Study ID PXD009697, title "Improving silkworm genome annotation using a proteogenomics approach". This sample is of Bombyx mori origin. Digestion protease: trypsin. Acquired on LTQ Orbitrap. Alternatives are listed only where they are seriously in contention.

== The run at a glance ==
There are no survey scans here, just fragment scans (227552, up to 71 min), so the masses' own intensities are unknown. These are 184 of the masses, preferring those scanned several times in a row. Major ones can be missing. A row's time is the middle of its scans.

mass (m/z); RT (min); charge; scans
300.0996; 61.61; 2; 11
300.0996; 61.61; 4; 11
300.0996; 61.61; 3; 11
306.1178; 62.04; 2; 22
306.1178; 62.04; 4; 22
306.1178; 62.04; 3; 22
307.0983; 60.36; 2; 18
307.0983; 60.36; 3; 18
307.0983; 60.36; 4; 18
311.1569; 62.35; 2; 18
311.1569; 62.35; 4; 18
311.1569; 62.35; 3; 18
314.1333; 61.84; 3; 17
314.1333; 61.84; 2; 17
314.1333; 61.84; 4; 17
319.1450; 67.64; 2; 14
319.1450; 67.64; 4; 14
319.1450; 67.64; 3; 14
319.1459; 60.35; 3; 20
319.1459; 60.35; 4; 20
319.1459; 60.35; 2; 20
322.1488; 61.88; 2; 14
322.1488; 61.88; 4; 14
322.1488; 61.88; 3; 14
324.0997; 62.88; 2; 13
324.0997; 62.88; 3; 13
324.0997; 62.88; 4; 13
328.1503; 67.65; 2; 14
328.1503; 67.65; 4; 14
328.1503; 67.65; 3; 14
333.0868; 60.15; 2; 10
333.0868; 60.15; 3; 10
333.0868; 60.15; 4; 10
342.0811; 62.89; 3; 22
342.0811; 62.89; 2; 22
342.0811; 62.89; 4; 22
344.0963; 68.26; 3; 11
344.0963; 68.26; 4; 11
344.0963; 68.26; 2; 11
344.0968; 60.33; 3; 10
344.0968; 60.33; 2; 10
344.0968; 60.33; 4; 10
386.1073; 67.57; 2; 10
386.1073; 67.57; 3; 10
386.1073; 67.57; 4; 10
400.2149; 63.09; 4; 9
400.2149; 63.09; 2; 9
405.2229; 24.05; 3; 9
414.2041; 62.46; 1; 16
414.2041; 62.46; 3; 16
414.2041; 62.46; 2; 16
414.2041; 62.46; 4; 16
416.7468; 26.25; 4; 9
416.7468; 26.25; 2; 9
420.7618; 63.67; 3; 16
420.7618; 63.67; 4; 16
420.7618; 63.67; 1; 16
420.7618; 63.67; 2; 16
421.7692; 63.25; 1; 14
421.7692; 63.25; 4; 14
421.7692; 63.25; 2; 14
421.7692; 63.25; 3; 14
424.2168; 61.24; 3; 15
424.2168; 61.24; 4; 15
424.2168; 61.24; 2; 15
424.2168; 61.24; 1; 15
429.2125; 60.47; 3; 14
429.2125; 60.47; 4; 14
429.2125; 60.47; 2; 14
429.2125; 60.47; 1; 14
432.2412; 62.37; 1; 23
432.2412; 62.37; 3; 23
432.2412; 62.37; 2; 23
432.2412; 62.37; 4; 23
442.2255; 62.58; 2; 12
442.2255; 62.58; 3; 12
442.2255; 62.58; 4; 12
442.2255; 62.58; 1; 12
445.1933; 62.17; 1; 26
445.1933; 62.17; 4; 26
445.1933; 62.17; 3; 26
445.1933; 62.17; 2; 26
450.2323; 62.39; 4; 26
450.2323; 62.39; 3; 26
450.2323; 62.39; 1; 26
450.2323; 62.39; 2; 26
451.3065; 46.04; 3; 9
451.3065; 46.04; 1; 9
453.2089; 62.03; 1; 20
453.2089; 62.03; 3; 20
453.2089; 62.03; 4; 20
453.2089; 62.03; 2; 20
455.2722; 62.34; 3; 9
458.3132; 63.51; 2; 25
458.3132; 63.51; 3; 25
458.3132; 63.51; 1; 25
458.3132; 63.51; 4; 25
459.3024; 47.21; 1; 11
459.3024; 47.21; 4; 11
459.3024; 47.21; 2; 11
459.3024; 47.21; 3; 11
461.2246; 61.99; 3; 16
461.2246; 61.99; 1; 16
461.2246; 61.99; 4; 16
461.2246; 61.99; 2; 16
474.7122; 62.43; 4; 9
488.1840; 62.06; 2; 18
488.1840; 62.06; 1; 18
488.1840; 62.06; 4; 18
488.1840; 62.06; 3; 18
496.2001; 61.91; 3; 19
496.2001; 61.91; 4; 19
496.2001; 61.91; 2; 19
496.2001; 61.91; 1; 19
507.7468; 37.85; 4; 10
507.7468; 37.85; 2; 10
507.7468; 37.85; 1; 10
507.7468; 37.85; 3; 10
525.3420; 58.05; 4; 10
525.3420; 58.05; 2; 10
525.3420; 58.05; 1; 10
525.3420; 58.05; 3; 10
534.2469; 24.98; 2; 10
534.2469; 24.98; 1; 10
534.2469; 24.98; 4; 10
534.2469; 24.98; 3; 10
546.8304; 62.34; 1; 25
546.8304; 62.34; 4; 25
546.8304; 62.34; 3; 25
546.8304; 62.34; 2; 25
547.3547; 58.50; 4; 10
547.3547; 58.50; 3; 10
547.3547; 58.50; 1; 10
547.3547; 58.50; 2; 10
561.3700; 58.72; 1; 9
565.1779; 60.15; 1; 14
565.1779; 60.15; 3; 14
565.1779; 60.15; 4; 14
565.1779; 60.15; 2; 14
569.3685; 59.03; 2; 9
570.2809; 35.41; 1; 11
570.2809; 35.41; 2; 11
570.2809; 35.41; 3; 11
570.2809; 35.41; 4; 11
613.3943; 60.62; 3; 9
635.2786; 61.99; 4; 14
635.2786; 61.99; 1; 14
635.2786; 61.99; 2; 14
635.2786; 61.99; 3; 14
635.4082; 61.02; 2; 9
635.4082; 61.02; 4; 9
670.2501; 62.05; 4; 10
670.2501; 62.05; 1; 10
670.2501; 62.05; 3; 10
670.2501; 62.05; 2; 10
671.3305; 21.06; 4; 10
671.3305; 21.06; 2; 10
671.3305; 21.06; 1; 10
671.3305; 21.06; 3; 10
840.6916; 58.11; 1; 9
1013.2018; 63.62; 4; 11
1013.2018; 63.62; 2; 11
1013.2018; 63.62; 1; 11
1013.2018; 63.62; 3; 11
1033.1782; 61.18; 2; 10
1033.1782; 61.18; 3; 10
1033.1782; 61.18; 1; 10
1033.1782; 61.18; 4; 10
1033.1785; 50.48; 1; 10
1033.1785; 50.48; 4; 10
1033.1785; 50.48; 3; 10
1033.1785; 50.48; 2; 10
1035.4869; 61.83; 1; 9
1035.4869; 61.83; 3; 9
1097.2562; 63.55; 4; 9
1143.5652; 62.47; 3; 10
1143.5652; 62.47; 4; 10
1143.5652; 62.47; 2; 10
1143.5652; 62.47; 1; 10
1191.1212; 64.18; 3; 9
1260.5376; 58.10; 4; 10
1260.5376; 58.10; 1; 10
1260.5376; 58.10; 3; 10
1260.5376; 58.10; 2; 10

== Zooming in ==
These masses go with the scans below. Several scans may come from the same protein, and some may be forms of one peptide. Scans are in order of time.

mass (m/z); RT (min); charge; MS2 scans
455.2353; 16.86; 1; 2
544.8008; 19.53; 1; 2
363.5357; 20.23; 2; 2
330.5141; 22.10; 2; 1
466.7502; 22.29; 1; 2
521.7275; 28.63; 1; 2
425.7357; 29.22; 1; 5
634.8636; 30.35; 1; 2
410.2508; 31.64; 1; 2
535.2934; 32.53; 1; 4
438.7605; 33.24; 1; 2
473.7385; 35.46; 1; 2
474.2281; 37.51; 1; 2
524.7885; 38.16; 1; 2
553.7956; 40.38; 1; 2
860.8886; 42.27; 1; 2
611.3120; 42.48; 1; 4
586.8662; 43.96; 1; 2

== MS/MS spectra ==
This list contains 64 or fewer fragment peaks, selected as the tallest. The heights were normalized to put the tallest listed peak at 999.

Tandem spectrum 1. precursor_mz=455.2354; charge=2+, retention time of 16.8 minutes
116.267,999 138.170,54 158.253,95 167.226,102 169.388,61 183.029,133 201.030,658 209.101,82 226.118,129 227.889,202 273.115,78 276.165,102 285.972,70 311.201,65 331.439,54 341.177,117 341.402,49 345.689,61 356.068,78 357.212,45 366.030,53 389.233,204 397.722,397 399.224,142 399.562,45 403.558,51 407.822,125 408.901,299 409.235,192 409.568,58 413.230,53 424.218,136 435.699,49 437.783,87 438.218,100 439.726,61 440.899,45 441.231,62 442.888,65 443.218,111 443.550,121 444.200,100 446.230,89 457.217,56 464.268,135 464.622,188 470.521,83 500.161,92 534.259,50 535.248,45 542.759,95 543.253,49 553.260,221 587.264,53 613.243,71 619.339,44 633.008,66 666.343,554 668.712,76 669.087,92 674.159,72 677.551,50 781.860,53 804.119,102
Best match: N[Deamidated]KLEYGGK (95%)
Source protein: Apolipophorins (A0A8R2AHC4)
What each peak is:
- b2-H2O, 226.118
- b3, 357.212
- y7²⁺, 397.722
- y4, 424.218
- precursor-H2O²⁺, 446.230
- y5-H2O, 535.248
- y5, 553.260
- y6, 666.343

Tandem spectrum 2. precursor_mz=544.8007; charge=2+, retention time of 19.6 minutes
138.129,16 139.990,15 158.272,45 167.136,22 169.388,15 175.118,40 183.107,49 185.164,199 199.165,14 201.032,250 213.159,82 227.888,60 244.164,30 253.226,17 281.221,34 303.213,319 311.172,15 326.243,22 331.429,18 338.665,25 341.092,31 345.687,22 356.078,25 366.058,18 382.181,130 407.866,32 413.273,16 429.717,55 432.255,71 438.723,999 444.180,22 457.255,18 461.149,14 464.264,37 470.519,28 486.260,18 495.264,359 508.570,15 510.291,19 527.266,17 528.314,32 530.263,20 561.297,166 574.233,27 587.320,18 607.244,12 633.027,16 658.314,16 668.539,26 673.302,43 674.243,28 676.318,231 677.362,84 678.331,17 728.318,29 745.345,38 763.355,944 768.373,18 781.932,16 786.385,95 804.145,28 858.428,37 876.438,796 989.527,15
Best match: VLISDEEKR (99%)
Source protein: Apolipophorins (A0A8R2AHC4)
What each peak is:
- y1, 175.118
- a2, 185.164
- b2, 213.159
- y2, 303.213
- b3, 326.243
- y5²⁺, 338.665
- y6²⁺, 382.181
- b4, 413.273
- y7-H2O²⁺, 429.717
- y3, 432.255
- y7²⁺, 438.723
- internal SDEE, 461.149
- y8-H2O²⁺, 486.260
- y8²⁺, 495.264
- b5-H2O, 510.291
- y4, 561.297
- y5-H2O, 658.314
- y5, 676.318
- y6-H2O, 745.345
- y6, 763.355
- b7-H2O, 768.373
- b7, 786.385
- y7-H2O, 858.428
- y7, 876.438
- y8, 989.527

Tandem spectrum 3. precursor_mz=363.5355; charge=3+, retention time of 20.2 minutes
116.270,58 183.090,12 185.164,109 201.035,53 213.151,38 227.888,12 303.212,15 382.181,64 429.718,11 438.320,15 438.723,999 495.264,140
The same neutral mass as scan 2, at another charge. Recurring here: scan 2's y2, y6²⁺, y7²⁺ and y8²⁺.
Best match: VLISDEEKR (99%)
Source protein: Apolipophorins (A0A8R2AHC4)
What each peak is:
- a2, 185.164
- y2, 303.212
- y6²⁺, 382.181
- y7-H2O²⁺, 429.718
- y7²⁺, 438.723
- y8²⁺, 495.264

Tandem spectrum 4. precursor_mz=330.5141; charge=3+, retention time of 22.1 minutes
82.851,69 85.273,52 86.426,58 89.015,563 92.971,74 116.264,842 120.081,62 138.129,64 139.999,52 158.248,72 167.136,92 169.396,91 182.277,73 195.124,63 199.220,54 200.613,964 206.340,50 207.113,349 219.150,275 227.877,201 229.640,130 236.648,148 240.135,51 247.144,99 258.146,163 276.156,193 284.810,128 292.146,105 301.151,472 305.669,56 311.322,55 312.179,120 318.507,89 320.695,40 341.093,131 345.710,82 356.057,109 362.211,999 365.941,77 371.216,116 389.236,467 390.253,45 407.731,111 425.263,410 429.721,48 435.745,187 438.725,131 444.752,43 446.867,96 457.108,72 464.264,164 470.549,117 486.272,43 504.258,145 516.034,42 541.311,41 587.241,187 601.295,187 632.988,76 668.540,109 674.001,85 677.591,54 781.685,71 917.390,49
Best match: IRDTN[Deamidated]IEK (85%) or other (15%)
Source protein: Apolipophorins (A0A8R2AHC4)
What each peak is:
- y3²⁺, 195.124
- y2-H2O, 258.146
- y2, 276.156
- b5-H2O²⁺, 292.146
- b5²⁺, 301.151
- y3, 389.236
- y7-H2O²⁺, 429.721
- y7²⁺, 438.725
- b4, 486.272
- b5, 601.295

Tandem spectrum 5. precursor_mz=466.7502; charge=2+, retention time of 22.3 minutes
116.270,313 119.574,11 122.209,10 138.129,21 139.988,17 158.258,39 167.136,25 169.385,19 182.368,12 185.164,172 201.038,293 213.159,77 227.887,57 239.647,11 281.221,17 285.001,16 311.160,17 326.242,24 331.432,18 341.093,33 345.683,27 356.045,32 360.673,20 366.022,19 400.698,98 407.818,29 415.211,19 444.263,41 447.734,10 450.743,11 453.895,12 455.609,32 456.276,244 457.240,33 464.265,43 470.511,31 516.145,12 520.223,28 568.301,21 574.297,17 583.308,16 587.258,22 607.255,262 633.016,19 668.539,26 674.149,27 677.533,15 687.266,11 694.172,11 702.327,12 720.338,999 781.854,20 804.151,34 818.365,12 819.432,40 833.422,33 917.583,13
Against scan 2, the neutral mass is about 156.10 Da lighter. Recurring here: that scan's b2 and b3. Shifted by that mass, divided by the ion's charge: that scan's y5 to 520.223 (y4 here), y6 to 607.255 (y5 here), y7 to 720.338 (y6 here), y7²⁺ to 360.673 (y6²⁺ here), y8 to 833.422 (y7 here).
Best match: VLISDEEK (95%)
Source protein: Apolipophorins (A0A8R2AHC4)
What each peak is:
- a2, 185.164
- b2, 213.159
- b3, 326.242
- y6²⁺, 360.673
- y4, 520.223
- y5, 607.255
- y6-H2O, 702.327
- y6, 720.338
- y7, 833.422

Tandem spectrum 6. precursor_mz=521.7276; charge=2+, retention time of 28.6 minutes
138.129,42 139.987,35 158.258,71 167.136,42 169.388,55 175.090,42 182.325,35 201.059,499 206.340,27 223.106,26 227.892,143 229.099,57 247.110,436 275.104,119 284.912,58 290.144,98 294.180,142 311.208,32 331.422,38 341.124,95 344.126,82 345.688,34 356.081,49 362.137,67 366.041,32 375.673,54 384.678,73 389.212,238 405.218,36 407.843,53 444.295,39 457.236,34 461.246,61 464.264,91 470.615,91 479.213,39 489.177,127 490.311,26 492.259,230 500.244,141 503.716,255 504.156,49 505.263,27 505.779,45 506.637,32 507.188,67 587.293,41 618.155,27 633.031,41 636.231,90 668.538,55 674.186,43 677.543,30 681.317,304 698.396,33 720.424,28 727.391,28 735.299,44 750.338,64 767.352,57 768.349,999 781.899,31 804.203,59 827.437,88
Best match: C[+58.0055]LSYEVN[+0.9840]R (40%) or other (60%)
Source protein: Apolipophorins (A0A8R2AHC4), if the peptide is right
What each peak is:
- a2, 247.110
- b2, 275.104
- y2, 290.144
- b3-H2O, 344.126
- b3, 362.137
- y6-H2O²⁺, 375.673
- y6²⁺, 384.678
- y3, 389.212
- internal SYEV, 479.213
- y4-H2O, 500.244
- b4-H2O, 507.188
- b5-H2O, 636.231
- y5, 681.317
- b6-H2O, 735.299
- y6-H2O, 750.338
- y6, 768.349

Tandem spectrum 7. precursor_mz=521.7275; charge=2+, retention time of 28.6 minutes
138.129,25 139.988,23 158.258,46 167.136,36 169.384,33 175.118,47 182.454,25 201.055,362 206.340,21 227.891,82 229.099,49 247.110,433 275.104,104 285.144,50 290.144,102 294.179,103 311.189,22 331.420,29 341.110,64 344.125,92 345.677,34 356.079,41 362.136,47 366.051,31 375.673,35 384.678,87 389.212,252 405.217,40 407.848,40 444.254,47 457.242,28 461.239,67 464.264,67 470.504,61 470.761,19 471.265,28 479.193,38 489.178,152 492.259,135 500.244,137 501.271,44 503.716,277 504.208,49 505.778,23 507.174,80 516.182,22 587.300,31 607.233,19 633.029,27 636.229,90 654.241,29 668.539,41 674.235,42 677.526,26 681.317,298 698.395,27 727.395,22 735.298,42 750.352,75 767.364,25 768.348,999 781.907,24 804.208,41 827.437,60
Best match: C[+58.0055]LSYEVN[+0.9840]R (60%) or other (40%)
Source protein: Apolipophorins (A0A8R2AHC4), if the peptide is right
What each peak is:
- y1, 175.118
- a2, 247.110
- b2, 275.104
- y2, 290.144
- b3-H2O, 344.125
- b3, 362.136
- y6-H2O²⁺, 375.673
- y6²⁺, 384.678
- y3, 389.212
- y4-H2O, 500.244
- b5-H2O, 636.229
- b5, 654.241
- y5, 681.317
- b6-H2O, 735.298
- y6, 768.348

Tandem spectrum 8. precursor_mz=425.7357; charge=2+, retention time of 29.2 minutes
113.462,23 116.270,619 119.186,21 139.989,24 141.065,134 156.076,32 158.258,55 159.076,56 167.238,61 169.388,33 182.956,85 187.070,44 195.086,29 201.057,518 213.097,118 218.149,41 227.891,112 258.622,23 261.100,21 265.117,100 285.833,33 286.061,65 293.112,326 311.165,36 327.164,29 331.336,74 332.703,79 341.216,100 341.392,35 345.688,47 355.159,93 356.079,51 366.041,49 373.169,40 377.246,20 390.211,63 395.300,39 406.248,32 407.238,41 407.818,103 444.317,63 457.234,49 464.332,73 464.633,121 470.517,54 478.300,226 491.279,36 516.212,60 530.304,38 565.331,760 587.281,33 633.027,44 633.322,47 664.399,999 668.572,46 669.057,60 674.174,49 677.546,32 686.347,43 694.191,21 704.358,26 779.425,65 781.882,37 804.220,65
Best match: ADVSFLAK (99%)
Source protein: Apolipophorins (A0A8R2AHC4)
What each peak is:
- a2, 159.076
- b2, 187.070
- y2, 218.149
- y6²⁺, 332.703
- b4-H2O, 355.159
- b4, 373.169
- y4, 478.300
- y5, 565.331
- b6, 633.322
- y6, 664.399
- b7-H2O, 686.347
- b7, 704.358
- y7, 779.425

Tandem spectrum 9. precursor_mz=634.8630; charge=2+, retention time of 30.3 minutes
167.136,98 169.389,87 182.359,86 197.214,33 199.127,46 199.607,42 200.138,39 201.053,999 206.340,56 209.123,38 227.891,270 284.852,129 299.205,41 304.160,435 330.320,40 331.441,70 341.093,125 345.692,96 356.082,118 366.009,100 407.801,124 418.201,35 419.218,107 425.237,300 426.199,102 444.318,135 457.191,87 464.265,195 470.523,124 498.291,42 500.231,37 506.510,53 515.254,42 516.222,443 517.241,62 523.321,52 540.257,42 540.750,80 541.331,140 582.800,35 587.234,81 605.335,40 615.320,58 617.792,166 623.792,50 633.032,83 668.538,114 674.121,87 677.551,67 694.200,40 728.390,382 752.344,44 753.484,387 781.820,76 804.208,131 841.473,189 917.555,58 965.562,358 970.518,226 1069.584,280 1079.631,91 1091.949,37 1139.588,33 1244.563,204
Best match: AKVEIVLPN[Deamidated]ER (99%)
Source protein: Apolipophorins (A0A8R2AHC4)
What each peak is:
- b2, 200.138
- b3, 299.205
- y2, 304.160
- internal VLPN[Deamidated], 425.237
- b5-H2O, 523.321
- b5, 541.331
- y6, 728.390
- b7, 753.484
- y7, 841.473
- b9, 965.562
- y8, 970.518
- y9, 1069.584

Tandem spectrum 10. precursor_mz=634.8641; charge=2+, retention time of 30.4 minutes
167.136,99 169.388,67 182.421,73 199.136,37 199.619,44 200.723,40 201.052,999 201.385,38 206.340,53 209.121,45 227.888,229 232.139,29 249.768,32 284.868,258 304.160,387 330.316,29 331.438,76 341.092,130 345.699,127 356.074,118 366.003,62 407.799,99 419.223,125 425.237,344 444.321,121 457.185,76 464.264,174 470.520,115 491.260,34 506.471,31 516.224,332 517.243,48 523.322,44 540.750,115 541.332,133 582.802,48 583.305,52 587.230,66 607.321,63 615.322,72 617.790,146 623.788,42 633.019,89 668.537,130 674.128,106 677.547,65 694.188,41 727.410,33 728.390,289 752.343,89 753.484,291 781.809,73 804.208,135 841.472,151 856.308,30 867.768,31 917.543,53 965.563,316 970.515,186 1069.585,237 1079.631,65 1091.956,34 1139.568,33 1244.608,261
Same precursor as scan 9 and at about the same time. Recurring here: that scan's b5, b7, b9, y2, y6, y7, y8 and y9.
Best match: AKVEIVLPN[Deamidated]ER (99%)
Source protein: Apolipophorins (A0A8R2AHC4)
What each peak is:
- y2, 304.160
- internal VLPN[Deamidated], 425.237
- b5-H2O, 523.322
- b5, 541.332
- y6, 728.390
- b7, 753.484
- y7, 841.472
- b9, 965.563
- y8, 970.515
- y9, 1069.585

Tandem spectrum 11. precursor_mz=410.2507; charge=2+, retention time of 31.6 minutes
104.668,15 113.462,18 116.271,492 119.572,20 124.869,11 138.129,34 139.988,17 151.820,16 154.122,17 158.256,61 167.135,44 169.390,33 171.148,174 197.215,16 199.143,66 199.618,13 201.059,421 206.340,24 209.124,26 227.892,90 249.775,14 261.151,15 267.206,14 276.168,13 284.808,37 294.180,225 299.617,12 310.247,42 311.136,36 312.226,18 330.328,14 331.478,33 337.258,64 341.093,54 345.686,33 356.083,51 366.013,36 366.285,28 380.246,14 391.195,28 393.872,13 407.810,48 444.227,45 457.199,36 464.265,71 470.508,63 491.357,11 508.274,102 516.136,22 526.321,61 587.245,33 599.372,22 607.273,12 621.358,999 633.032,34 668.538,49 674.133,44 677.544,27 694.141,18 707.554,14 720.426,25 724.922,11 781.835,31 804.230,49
Best match: VVIVDFK (85%) or other (15%)
Source protein: Apolipophorins (A0A8R2AHC4)
What each peak is:
- a2, 171.148
- b2, 199.143
- y2-H2O, 276.168
- y2, 294.180
- b3, 312.226
- y3-H2O, 391.195
- y4, 508.274
- b5, 526.321
- y5, 621.358
- y6, 720.426

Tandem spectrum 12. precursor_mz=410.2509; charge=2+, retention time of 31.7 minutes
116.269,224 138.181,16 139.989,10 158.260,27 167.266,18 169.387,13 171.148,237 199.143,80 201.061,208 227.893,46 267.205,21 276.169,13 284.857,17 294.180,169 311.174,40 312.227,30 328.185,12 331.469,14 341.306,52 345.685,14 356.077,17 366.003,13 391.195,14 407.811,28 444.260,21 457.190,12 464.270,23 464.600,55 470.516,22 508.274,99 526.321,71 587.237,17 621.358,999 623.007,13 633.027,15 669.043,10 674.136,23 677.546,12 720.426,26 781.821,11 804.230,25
The same precursor as scan 11 and at about the same time. Shared peaks include that scan's b2, b3, b5, y2, y4, y5 and y6.
Best match: VVIVDFK (90%)
Source protein: Apolipophorins (A0A8R2AHC4)
What each peak is:
- a2, 171.148
- b2, 199.143
- y2-H2O, 276.169
- y2, 294.180
- b3, 312.227
- internal IVD, 328.185
- y3-H2O, 391.195
- y4, 508.274
- b5, 526.321
- y5, 621.358
- y6, 720.426

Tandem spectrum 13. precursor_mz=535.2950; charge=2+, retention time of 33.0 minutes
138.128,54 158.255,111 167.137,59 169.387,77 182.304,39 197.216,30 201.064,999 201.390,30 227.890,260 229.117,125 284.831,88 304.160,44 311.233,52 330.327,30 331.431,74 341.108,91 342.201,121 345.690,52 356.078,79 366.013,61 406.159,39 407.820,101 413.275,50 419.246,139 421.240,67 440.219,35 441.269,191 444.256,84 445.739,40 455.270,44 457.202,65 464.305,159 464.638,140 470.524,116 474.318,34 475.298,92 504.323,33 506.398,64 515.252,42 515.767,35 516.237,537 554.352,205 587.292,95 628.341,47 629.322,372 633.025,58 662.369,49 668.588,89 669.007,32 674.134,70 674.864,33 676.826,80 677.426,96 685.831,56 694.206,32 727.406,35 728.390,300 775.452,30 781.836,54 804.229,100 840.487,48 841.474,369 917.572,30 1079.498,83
Compared with scan 9, the neutral mass is about 199.14 Da lighter. Shared peaks include scan 9's y2, y6 and y7. Shifted by that mass: scan 9's b5 to 342.201 (b3 here), b7 to 554.352 (b5 here).
Best match: VEIVLPN[Deamidated]ER (95%)
Source protein: Apolipophorins (A0A8R2AHC4)
What each peak is:
- b2, 229.117
- y2, 304.160
- b3, 342.201
- a4, 413.275
- y7²⁺, 421.240
- b4, 441.269
- y4, 516.237
- b5, 554.352
- y5, 629.322
- y6, 728.390
- y7, 841.474

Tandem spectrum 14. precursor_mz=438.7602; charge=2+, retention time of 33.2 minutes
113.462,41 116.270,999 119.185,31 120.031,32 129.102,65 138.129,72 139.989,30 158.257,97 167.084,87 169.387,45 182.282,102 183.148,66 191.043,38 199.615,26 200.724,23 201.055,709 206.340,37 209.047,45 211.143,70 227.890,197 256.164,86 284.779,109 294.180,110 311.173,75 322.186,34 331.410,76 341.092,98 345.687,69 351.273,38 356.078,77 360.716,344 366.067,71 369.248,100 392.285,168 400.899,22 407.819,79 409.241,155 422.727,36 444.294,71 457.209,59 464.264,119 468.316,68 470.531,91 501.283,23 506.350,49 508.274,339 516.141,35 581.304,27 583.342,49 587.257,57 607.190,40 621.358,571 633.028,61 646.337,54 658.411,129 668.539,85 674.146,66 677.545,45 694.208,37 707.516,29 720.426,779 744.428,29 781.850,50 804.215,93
Compared with scan 12, the neutral mass is about 57.02 Da heavier. Shared peaks include that scan's y2, y4, y5 and y6. Moved by the same mass: that scan's b2 to 256.164 (b3 here), b3 to 369.248 (b4 here), b5 to 583.342 (b6 here).
Best match: GVVIVDFK (95%)
Source protein: Apolipophorins (A0A8R2AHC4)
What each peak is:
- a2, 129.102
- b3, 256.164
- y2, 294.180
- y6²⁺, 360.716
- b4, 369.248
- b5, 468.316
- y4, 508.274
- b6, 583.342
- y5, 621.358
- y6, 720.426

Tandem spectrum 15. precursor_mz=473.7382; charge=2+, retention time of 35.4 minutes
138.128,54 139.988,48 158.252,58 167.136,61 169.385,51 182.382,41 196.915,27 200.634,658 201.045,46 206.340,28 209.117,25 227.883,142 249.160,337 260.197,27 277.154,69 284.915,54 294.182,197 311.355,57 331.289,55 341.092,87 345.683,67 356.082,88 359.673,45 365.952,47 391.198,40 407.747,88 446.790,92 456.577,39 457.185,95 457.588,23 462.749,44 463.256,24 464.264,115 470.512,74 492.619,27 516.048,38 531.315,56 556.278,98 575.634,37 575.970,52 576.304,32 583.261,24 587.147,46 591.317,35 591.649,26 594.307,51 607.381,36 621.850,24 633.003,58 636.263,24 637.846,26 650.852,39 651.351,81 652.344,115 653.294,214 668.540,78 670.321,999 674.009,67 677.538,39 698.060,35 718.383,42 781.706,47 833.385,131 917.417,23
Best match: LYNFDFK (90%)
Source protein: Apolipophorins (A0A8R2AHC4)
What each peak is:
- a2, 249.160
- b2, 277.154
- y2, 294.182
- b3, 391.198
- y4, 556.278
- b5-NH3, 636.263
- b5, 653.294
- y5, 670.321
- y6, 833.385

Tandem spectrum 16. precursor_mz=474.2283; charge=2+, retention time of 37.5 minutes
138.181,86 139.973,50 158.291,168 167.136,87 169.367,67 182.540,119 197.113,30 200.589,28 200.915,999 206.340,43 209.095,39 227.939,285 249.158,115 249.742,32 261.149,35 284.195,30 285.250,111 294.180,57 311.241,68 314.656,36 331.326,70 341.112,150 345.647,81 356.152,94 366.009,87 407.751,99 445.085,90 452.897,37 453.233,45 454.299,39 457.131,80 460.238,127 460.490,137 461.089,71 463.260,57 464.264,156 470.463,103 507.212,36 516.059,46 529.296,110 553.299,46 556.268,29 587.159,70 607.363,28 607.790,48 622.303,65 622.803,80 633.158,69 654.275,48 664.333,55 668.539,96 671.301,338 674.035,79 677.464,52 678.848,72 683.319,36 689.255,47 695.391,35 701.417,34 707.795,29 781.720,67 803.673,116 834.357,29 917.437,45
Relative to scan 15, this peptide measures about 0.98 Da heavier. Recurring here: scan 15's y2 and y4. Shifted by that mass: scan 15's b5 to 654.275, y5 to 671.301, y6 to 834.357.
Best match: LYN[Deamidated]FDFK (65%) or other (35%)
Source protein: Apolipophorins (A0A8R2AHC4), if the peptide is right
What each peak is:
- a2, 249.158
- y2, 294.180
- y4, 556.268
- b5, 654.275
- y5, 671.301
- y6, 834.357

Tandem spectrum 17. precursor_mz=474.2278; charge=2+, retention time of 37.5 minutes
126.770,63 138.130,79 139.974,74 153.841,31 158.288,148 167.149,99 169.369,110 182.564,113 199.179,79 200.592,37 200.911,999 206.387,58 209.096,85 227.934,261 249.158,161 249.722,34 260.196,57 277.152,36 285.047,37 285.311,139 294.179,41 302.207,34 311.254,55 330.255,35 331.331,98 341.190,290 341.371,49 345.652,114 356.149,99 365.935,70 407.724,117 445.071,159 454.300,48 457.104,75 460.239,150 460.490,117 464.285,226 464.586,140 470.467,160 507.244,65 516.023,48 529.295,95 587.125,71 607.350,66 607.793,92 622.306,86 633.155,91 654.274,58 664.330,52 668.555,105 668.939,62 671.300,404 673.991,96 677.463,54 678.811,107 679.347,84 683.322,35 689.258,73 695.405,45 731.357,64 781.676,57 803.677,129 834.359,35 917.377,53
Best match: not identified

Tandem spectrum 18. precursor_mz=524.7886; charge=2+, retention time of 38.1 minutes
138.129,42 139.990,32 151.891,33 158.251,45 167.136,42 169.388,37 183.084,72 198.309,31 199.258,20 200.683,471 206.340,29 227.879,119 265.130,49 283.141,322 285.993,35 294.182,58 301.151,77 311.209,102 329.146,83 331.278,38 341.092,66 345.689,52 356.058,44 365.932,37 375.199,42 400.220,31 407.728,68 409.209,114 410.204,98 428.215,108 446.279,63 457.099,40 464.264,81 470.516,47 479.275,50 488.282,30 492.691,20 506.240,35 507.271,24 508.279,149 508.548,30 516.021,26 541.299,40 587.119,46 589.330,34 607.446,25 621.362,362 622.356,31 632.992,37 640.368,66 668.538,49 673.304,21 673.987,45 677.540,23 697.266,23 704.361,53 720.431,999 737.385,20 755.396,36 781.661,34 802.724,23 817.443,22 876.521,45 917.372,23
Against scan 14, this peptide measures about 172.06 Da heavier. The peaks in common include that scan's y2, y4, y5 and y6. Moved by the same mass: scan 14's b3 to 428.215 (b5 here), b4 to 541.299 (b6 here), b5 to 640.368 (b7 here), b6 to 755.396 (b8 here).
Best match: GN[Deamidated]GVVIVDFK (99%)
Source protein: Apolipophorins (A0A8R2AHC4)
What each peak is:
- y2, 294.182
- a4, 301.151
- b4, 329.146
- a5, 400.220
- y3, 409.209
- b5-H2O, 410.204
- b5, 428.215
- y4, 508.279
- b6, 541.299
- y5, 621.362
- b7-H2O, 622.356
- b7, 640.368
- y6, 720.431
- b8-H2O, 737.385
- b8, 755.396
- y8, 876.521

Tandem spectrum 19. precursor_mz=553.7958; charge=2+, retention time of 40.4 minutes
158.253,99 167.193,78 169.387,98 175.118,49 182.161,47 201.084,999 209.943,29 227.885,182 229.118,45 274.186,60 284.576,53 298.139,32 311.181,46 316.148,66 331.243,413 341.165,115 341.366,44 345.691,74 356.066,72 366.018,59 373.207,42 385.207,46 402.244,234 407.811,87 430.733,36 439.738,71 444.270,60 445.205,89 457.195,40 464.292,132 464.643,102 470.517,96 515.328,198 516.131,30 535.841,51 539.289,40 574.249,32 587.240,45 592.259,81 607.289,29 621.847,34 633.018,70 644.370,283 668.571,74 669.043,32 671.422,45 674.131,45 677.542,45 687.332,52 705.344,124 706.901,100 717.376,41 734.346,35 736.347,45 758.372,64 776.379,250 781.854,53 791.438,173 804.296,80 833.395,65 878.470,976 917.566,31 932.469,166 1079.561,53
Best match: DISFELAGVR (99%)
Source protein: Apolipophorins (A0A8R2AHC4)
What each peak is:
- y1, 175.118
- b2, 229.118
- y2, 274.186
- b3-H2O, 298.139
- b3, 316.148
- y4, 402.244
- y8-H2O²⁺, 430.733
- y8²⁺, 439.738
- b4-H2O, 445.205
- y5, 515.328
- b5-H2O, 574.249
- b5, 592.259
- y6, 644.370
- b6-H2O, 687.332
- b6, 705.344
- b7-H2O, 758.372
- b7, 776.379
- y7, 791.438
- b8, 833.395
- y8, 878.470
- b9, 932.469

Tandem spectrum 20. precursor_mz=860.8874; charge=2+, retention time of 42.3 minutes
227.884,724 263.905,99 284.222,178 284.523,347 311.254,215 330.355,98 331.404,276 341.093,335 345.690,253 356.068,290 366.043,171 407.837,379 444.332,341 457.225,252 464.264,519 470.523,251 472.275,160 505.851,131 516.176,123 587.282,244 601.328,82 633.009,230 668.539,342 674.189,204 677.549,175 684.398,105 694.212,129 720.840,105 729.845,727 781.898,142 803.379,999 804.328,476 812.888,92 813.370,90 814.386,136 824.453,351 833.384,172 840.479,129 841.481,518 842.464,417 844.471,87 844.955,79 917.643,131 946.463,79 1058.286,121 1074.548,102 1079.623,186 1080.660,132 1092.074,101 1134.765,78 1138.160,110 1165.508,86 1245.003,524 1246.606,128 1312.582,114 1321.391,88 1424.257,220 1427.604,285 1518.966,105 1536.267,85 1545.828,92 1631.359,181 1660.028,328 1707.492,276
Against scan 15, the neutral mass is about 774.30 Da heavier. Shared peaks include scan 15's y6. Moved by the same mass: that scan's b3 to 1165.508 (b10 here), b5 to 1427.604 (b12 here).
Best match: N[Deamidated]FPDGDKLYNFDFK (90%)
Source protein: Apolipophorins (A0A8R2AHC4)
What each peak is:
- y12-H2O²⁺, 720.840
- y12²⁺, 729.845
- y13²⁺, 803.379
- y6, 833.384
- y7, 946.463
- y8, 1074.548
- b10, 1165.508
- y10, 1246.606
- b11, 1312.582
- b12, 1427.604

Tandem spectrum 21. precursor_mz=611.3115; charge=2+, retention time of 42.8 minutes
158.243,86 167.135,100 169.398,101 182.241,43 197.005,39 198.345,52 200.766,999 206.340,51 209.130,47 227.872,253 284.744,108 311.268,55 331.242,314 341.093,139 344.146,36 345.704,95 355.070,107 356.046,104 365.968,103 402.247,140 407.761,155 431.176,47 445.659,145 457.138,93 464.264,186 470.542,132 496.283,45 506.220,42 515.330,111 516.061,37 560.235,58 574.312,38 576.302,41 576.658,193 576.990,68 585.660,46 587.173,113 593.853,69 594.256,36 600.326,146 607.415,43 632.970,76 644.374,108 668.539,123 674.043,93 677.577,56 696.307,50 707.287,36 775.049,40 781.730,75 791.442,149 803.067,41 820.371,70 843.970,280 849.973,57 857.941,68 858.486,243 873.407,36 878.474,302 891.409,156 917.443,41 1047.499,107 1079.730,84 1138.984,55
Compared with scan 19, the neutral mass is about 115.03 Da heavier. The peaks in common include scan 19's y4, y5, y6, y7 and y8. Shifted by that mass: scan 19's b2 to 344.146 (b3 here), b3 to 431.176 (b4 here), b5 to 707.287 (b6 here), b6 to 820.371 (b7 here), b7 to 891.409 (b8 here).
Best match: DDISFELAGVR (99%)
Source protein: Apolipophorins (A0A8R2AHC4)
What each peak is:
- b3, 344.146
- y4, 402.247
- b4, 431.176
- y9²⁺, 496.283
- y5, 515.330
- b5-H2O, 560.235
- y6, 644.374
- b6, 707.287
- y7, 791.442
- b7, 820.371
- b8-H2O, 873.407
- y8, 878.474
- b8, 891.409
- b10, 1047.499

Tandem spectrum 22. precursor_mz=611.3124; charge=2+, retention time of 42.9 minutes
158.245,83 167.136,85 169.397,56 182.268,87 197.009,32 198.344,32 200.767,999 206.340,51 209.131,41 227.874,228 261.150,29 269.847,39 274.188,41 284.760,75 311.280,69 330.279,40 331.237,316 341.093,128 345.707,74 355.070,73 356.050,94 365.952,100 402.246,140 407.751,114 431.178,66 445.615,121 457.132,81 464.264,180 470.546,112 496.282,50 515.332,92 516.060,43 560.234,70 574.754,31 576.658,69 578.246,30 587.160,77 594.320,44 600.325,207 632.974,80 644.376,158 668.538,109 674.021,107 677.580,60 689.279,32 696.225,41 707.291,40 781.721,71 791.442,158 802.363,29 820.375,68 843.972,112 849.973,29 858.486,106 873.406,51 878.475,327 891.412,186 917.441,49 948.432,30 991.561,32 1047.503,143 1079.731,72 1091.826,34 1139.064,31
Same precursor as scan 21 and at about the same time. Shared peaks include scan 21's b8, b10, y4, y5, y6, y7, y8 and y9²⁺.
Best match: DDISFELAGVR (99%)
Source protein: Apolipophorins (A0A8R2AHC4)
What each peak is:
- y2, 274.188
- y4, 402.246
- b4, 431.178
- y9²⁺, 496.282
- y5, 515.332
- b5-H2O, 560.234
- b5, 578.246
- y6, 644.376
- b6-H2O, 689.279
- b6, 707.291
- y7, 791.442
- b7-H2O, 802.363
- b7, 820.375
- b8-H2O, 873.406
- y8, 878.475
- b8, 891.412
- b9, 948.432
- y9, 991.561
- b10, 1047.503

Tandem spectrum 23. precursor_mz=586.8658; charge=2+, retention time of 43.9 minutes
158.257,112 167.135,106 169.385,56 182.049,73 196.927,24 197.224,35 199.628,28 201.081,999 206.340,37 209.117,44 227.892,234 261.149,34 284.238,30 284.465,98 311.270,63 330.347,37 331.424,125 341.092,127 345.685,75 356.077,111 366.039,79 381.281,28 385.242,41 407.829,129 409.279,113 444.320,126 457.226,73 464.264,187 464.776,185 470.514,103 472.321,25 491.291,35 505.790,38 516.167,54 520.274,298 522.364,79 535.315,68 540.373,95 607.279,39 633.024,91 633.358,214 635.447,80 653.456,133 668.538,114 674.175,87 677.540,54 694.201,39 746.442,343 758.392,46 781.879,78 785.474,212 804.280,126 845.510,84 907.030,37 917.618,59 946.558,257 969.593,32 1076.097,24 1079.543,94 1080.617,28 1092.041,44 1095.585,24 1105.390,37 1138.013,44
Best match: ILTVILPFEK (99%)
Source protein: Apolipophorins (A0A8R2AHC4)
What each peak is:
- b4-H2O, 409.279
- y8-H2O²⁺, 464.776
- y4, 520.274
- b5-H2O, 522.364
- b5, 540.373
- y5, 633.358
- b6-H2O, 635.447
- b6, 653.456
- y6, 746.442
- y7, 845.510
- y8, 946.558

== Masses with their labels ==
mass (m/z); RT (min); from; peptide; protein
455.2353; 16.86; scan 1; N[Deamidated]KLEYGGK; Apolipophorins (A0A8R2AHC4)
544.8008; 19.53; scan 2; VLISDEEKR; Apolipophorins (A0A8R2AHC4)
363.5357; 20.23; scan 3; VLISDEEKR; Apolipophorins (A0A8R2AHC4)
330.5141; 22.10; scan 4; IRDTN[Deamidated]IEK; Apolipophorins (A0A8R2AHC4)
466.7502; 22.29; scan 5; VLISDEEK; Apolipophorins (A0A8R2AHC4)
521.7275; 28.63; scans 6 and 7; C[+58.0055]LSYEVN[+0.9840]R (uncertain); Apolipophorins (A0A8R2AHC4), if the peptide is right
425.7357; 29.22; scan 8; ADVSFLAK; Apolipophorins (A0A8R2AHC4)
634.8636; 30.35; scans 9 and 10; AKVEIVLPN[Deamidated]ER; Apolipophorins (A0A8R2AHC4)
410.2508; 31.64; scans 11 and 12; VVIVDFK; Apolipophorins (A0A8R2AHC4)
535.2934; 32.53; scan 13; VEIVLPN[Deamidated]ER; Apolipophorins (A0A8R2AHC4)
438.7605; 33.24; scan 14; GVVIVDFK; Apolipophorins (A0A8R2AHC4)
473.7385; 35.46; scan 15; LYNFDFK; Apolipophorins (A0A8R2AHC4)
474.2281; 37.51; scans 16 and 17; LYN[Deamidated]FDFK (uncertain); Apolipophorins (A0A8R2AHC4), if the peptide is right
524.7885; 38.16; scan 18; GN[Deamidated]GVVIVDFK; Apolipophorins (A0A8R2AHC4)
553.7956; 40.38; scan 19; DISFELAGVR; Apolipophorins (A0A8R2AHC4)
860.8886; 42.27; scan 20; N[Deamidated]FPDGDKLYNFDFK; Apolipophorins (A0A8R2AHC4)
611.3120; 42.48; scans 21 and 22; DDISFELAGVR; Apolipophorins (A0A8R2AHC4)
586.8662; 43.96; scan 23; ILTVILPFEK; Apolipophorins (A0A8R2AHC4)

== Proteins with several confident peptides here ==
- Scans 1, 2, 3, 4, 5, 8, 9, 10, 11, 12, 13, 14, 15, 18, 19, 20, 21, 22 and 23: 15 peptides of Apolipophorins (A0A8R2AHC4). These scans cover residues 1445-1454, 1462-1469, 1508-1515, 1535-1545, 1569-1577, 1590-1597, 1627-1640, 1679-1689 and 1706-1715 of its 3317 residues. Scans 6, 7 and 16 may belong here too.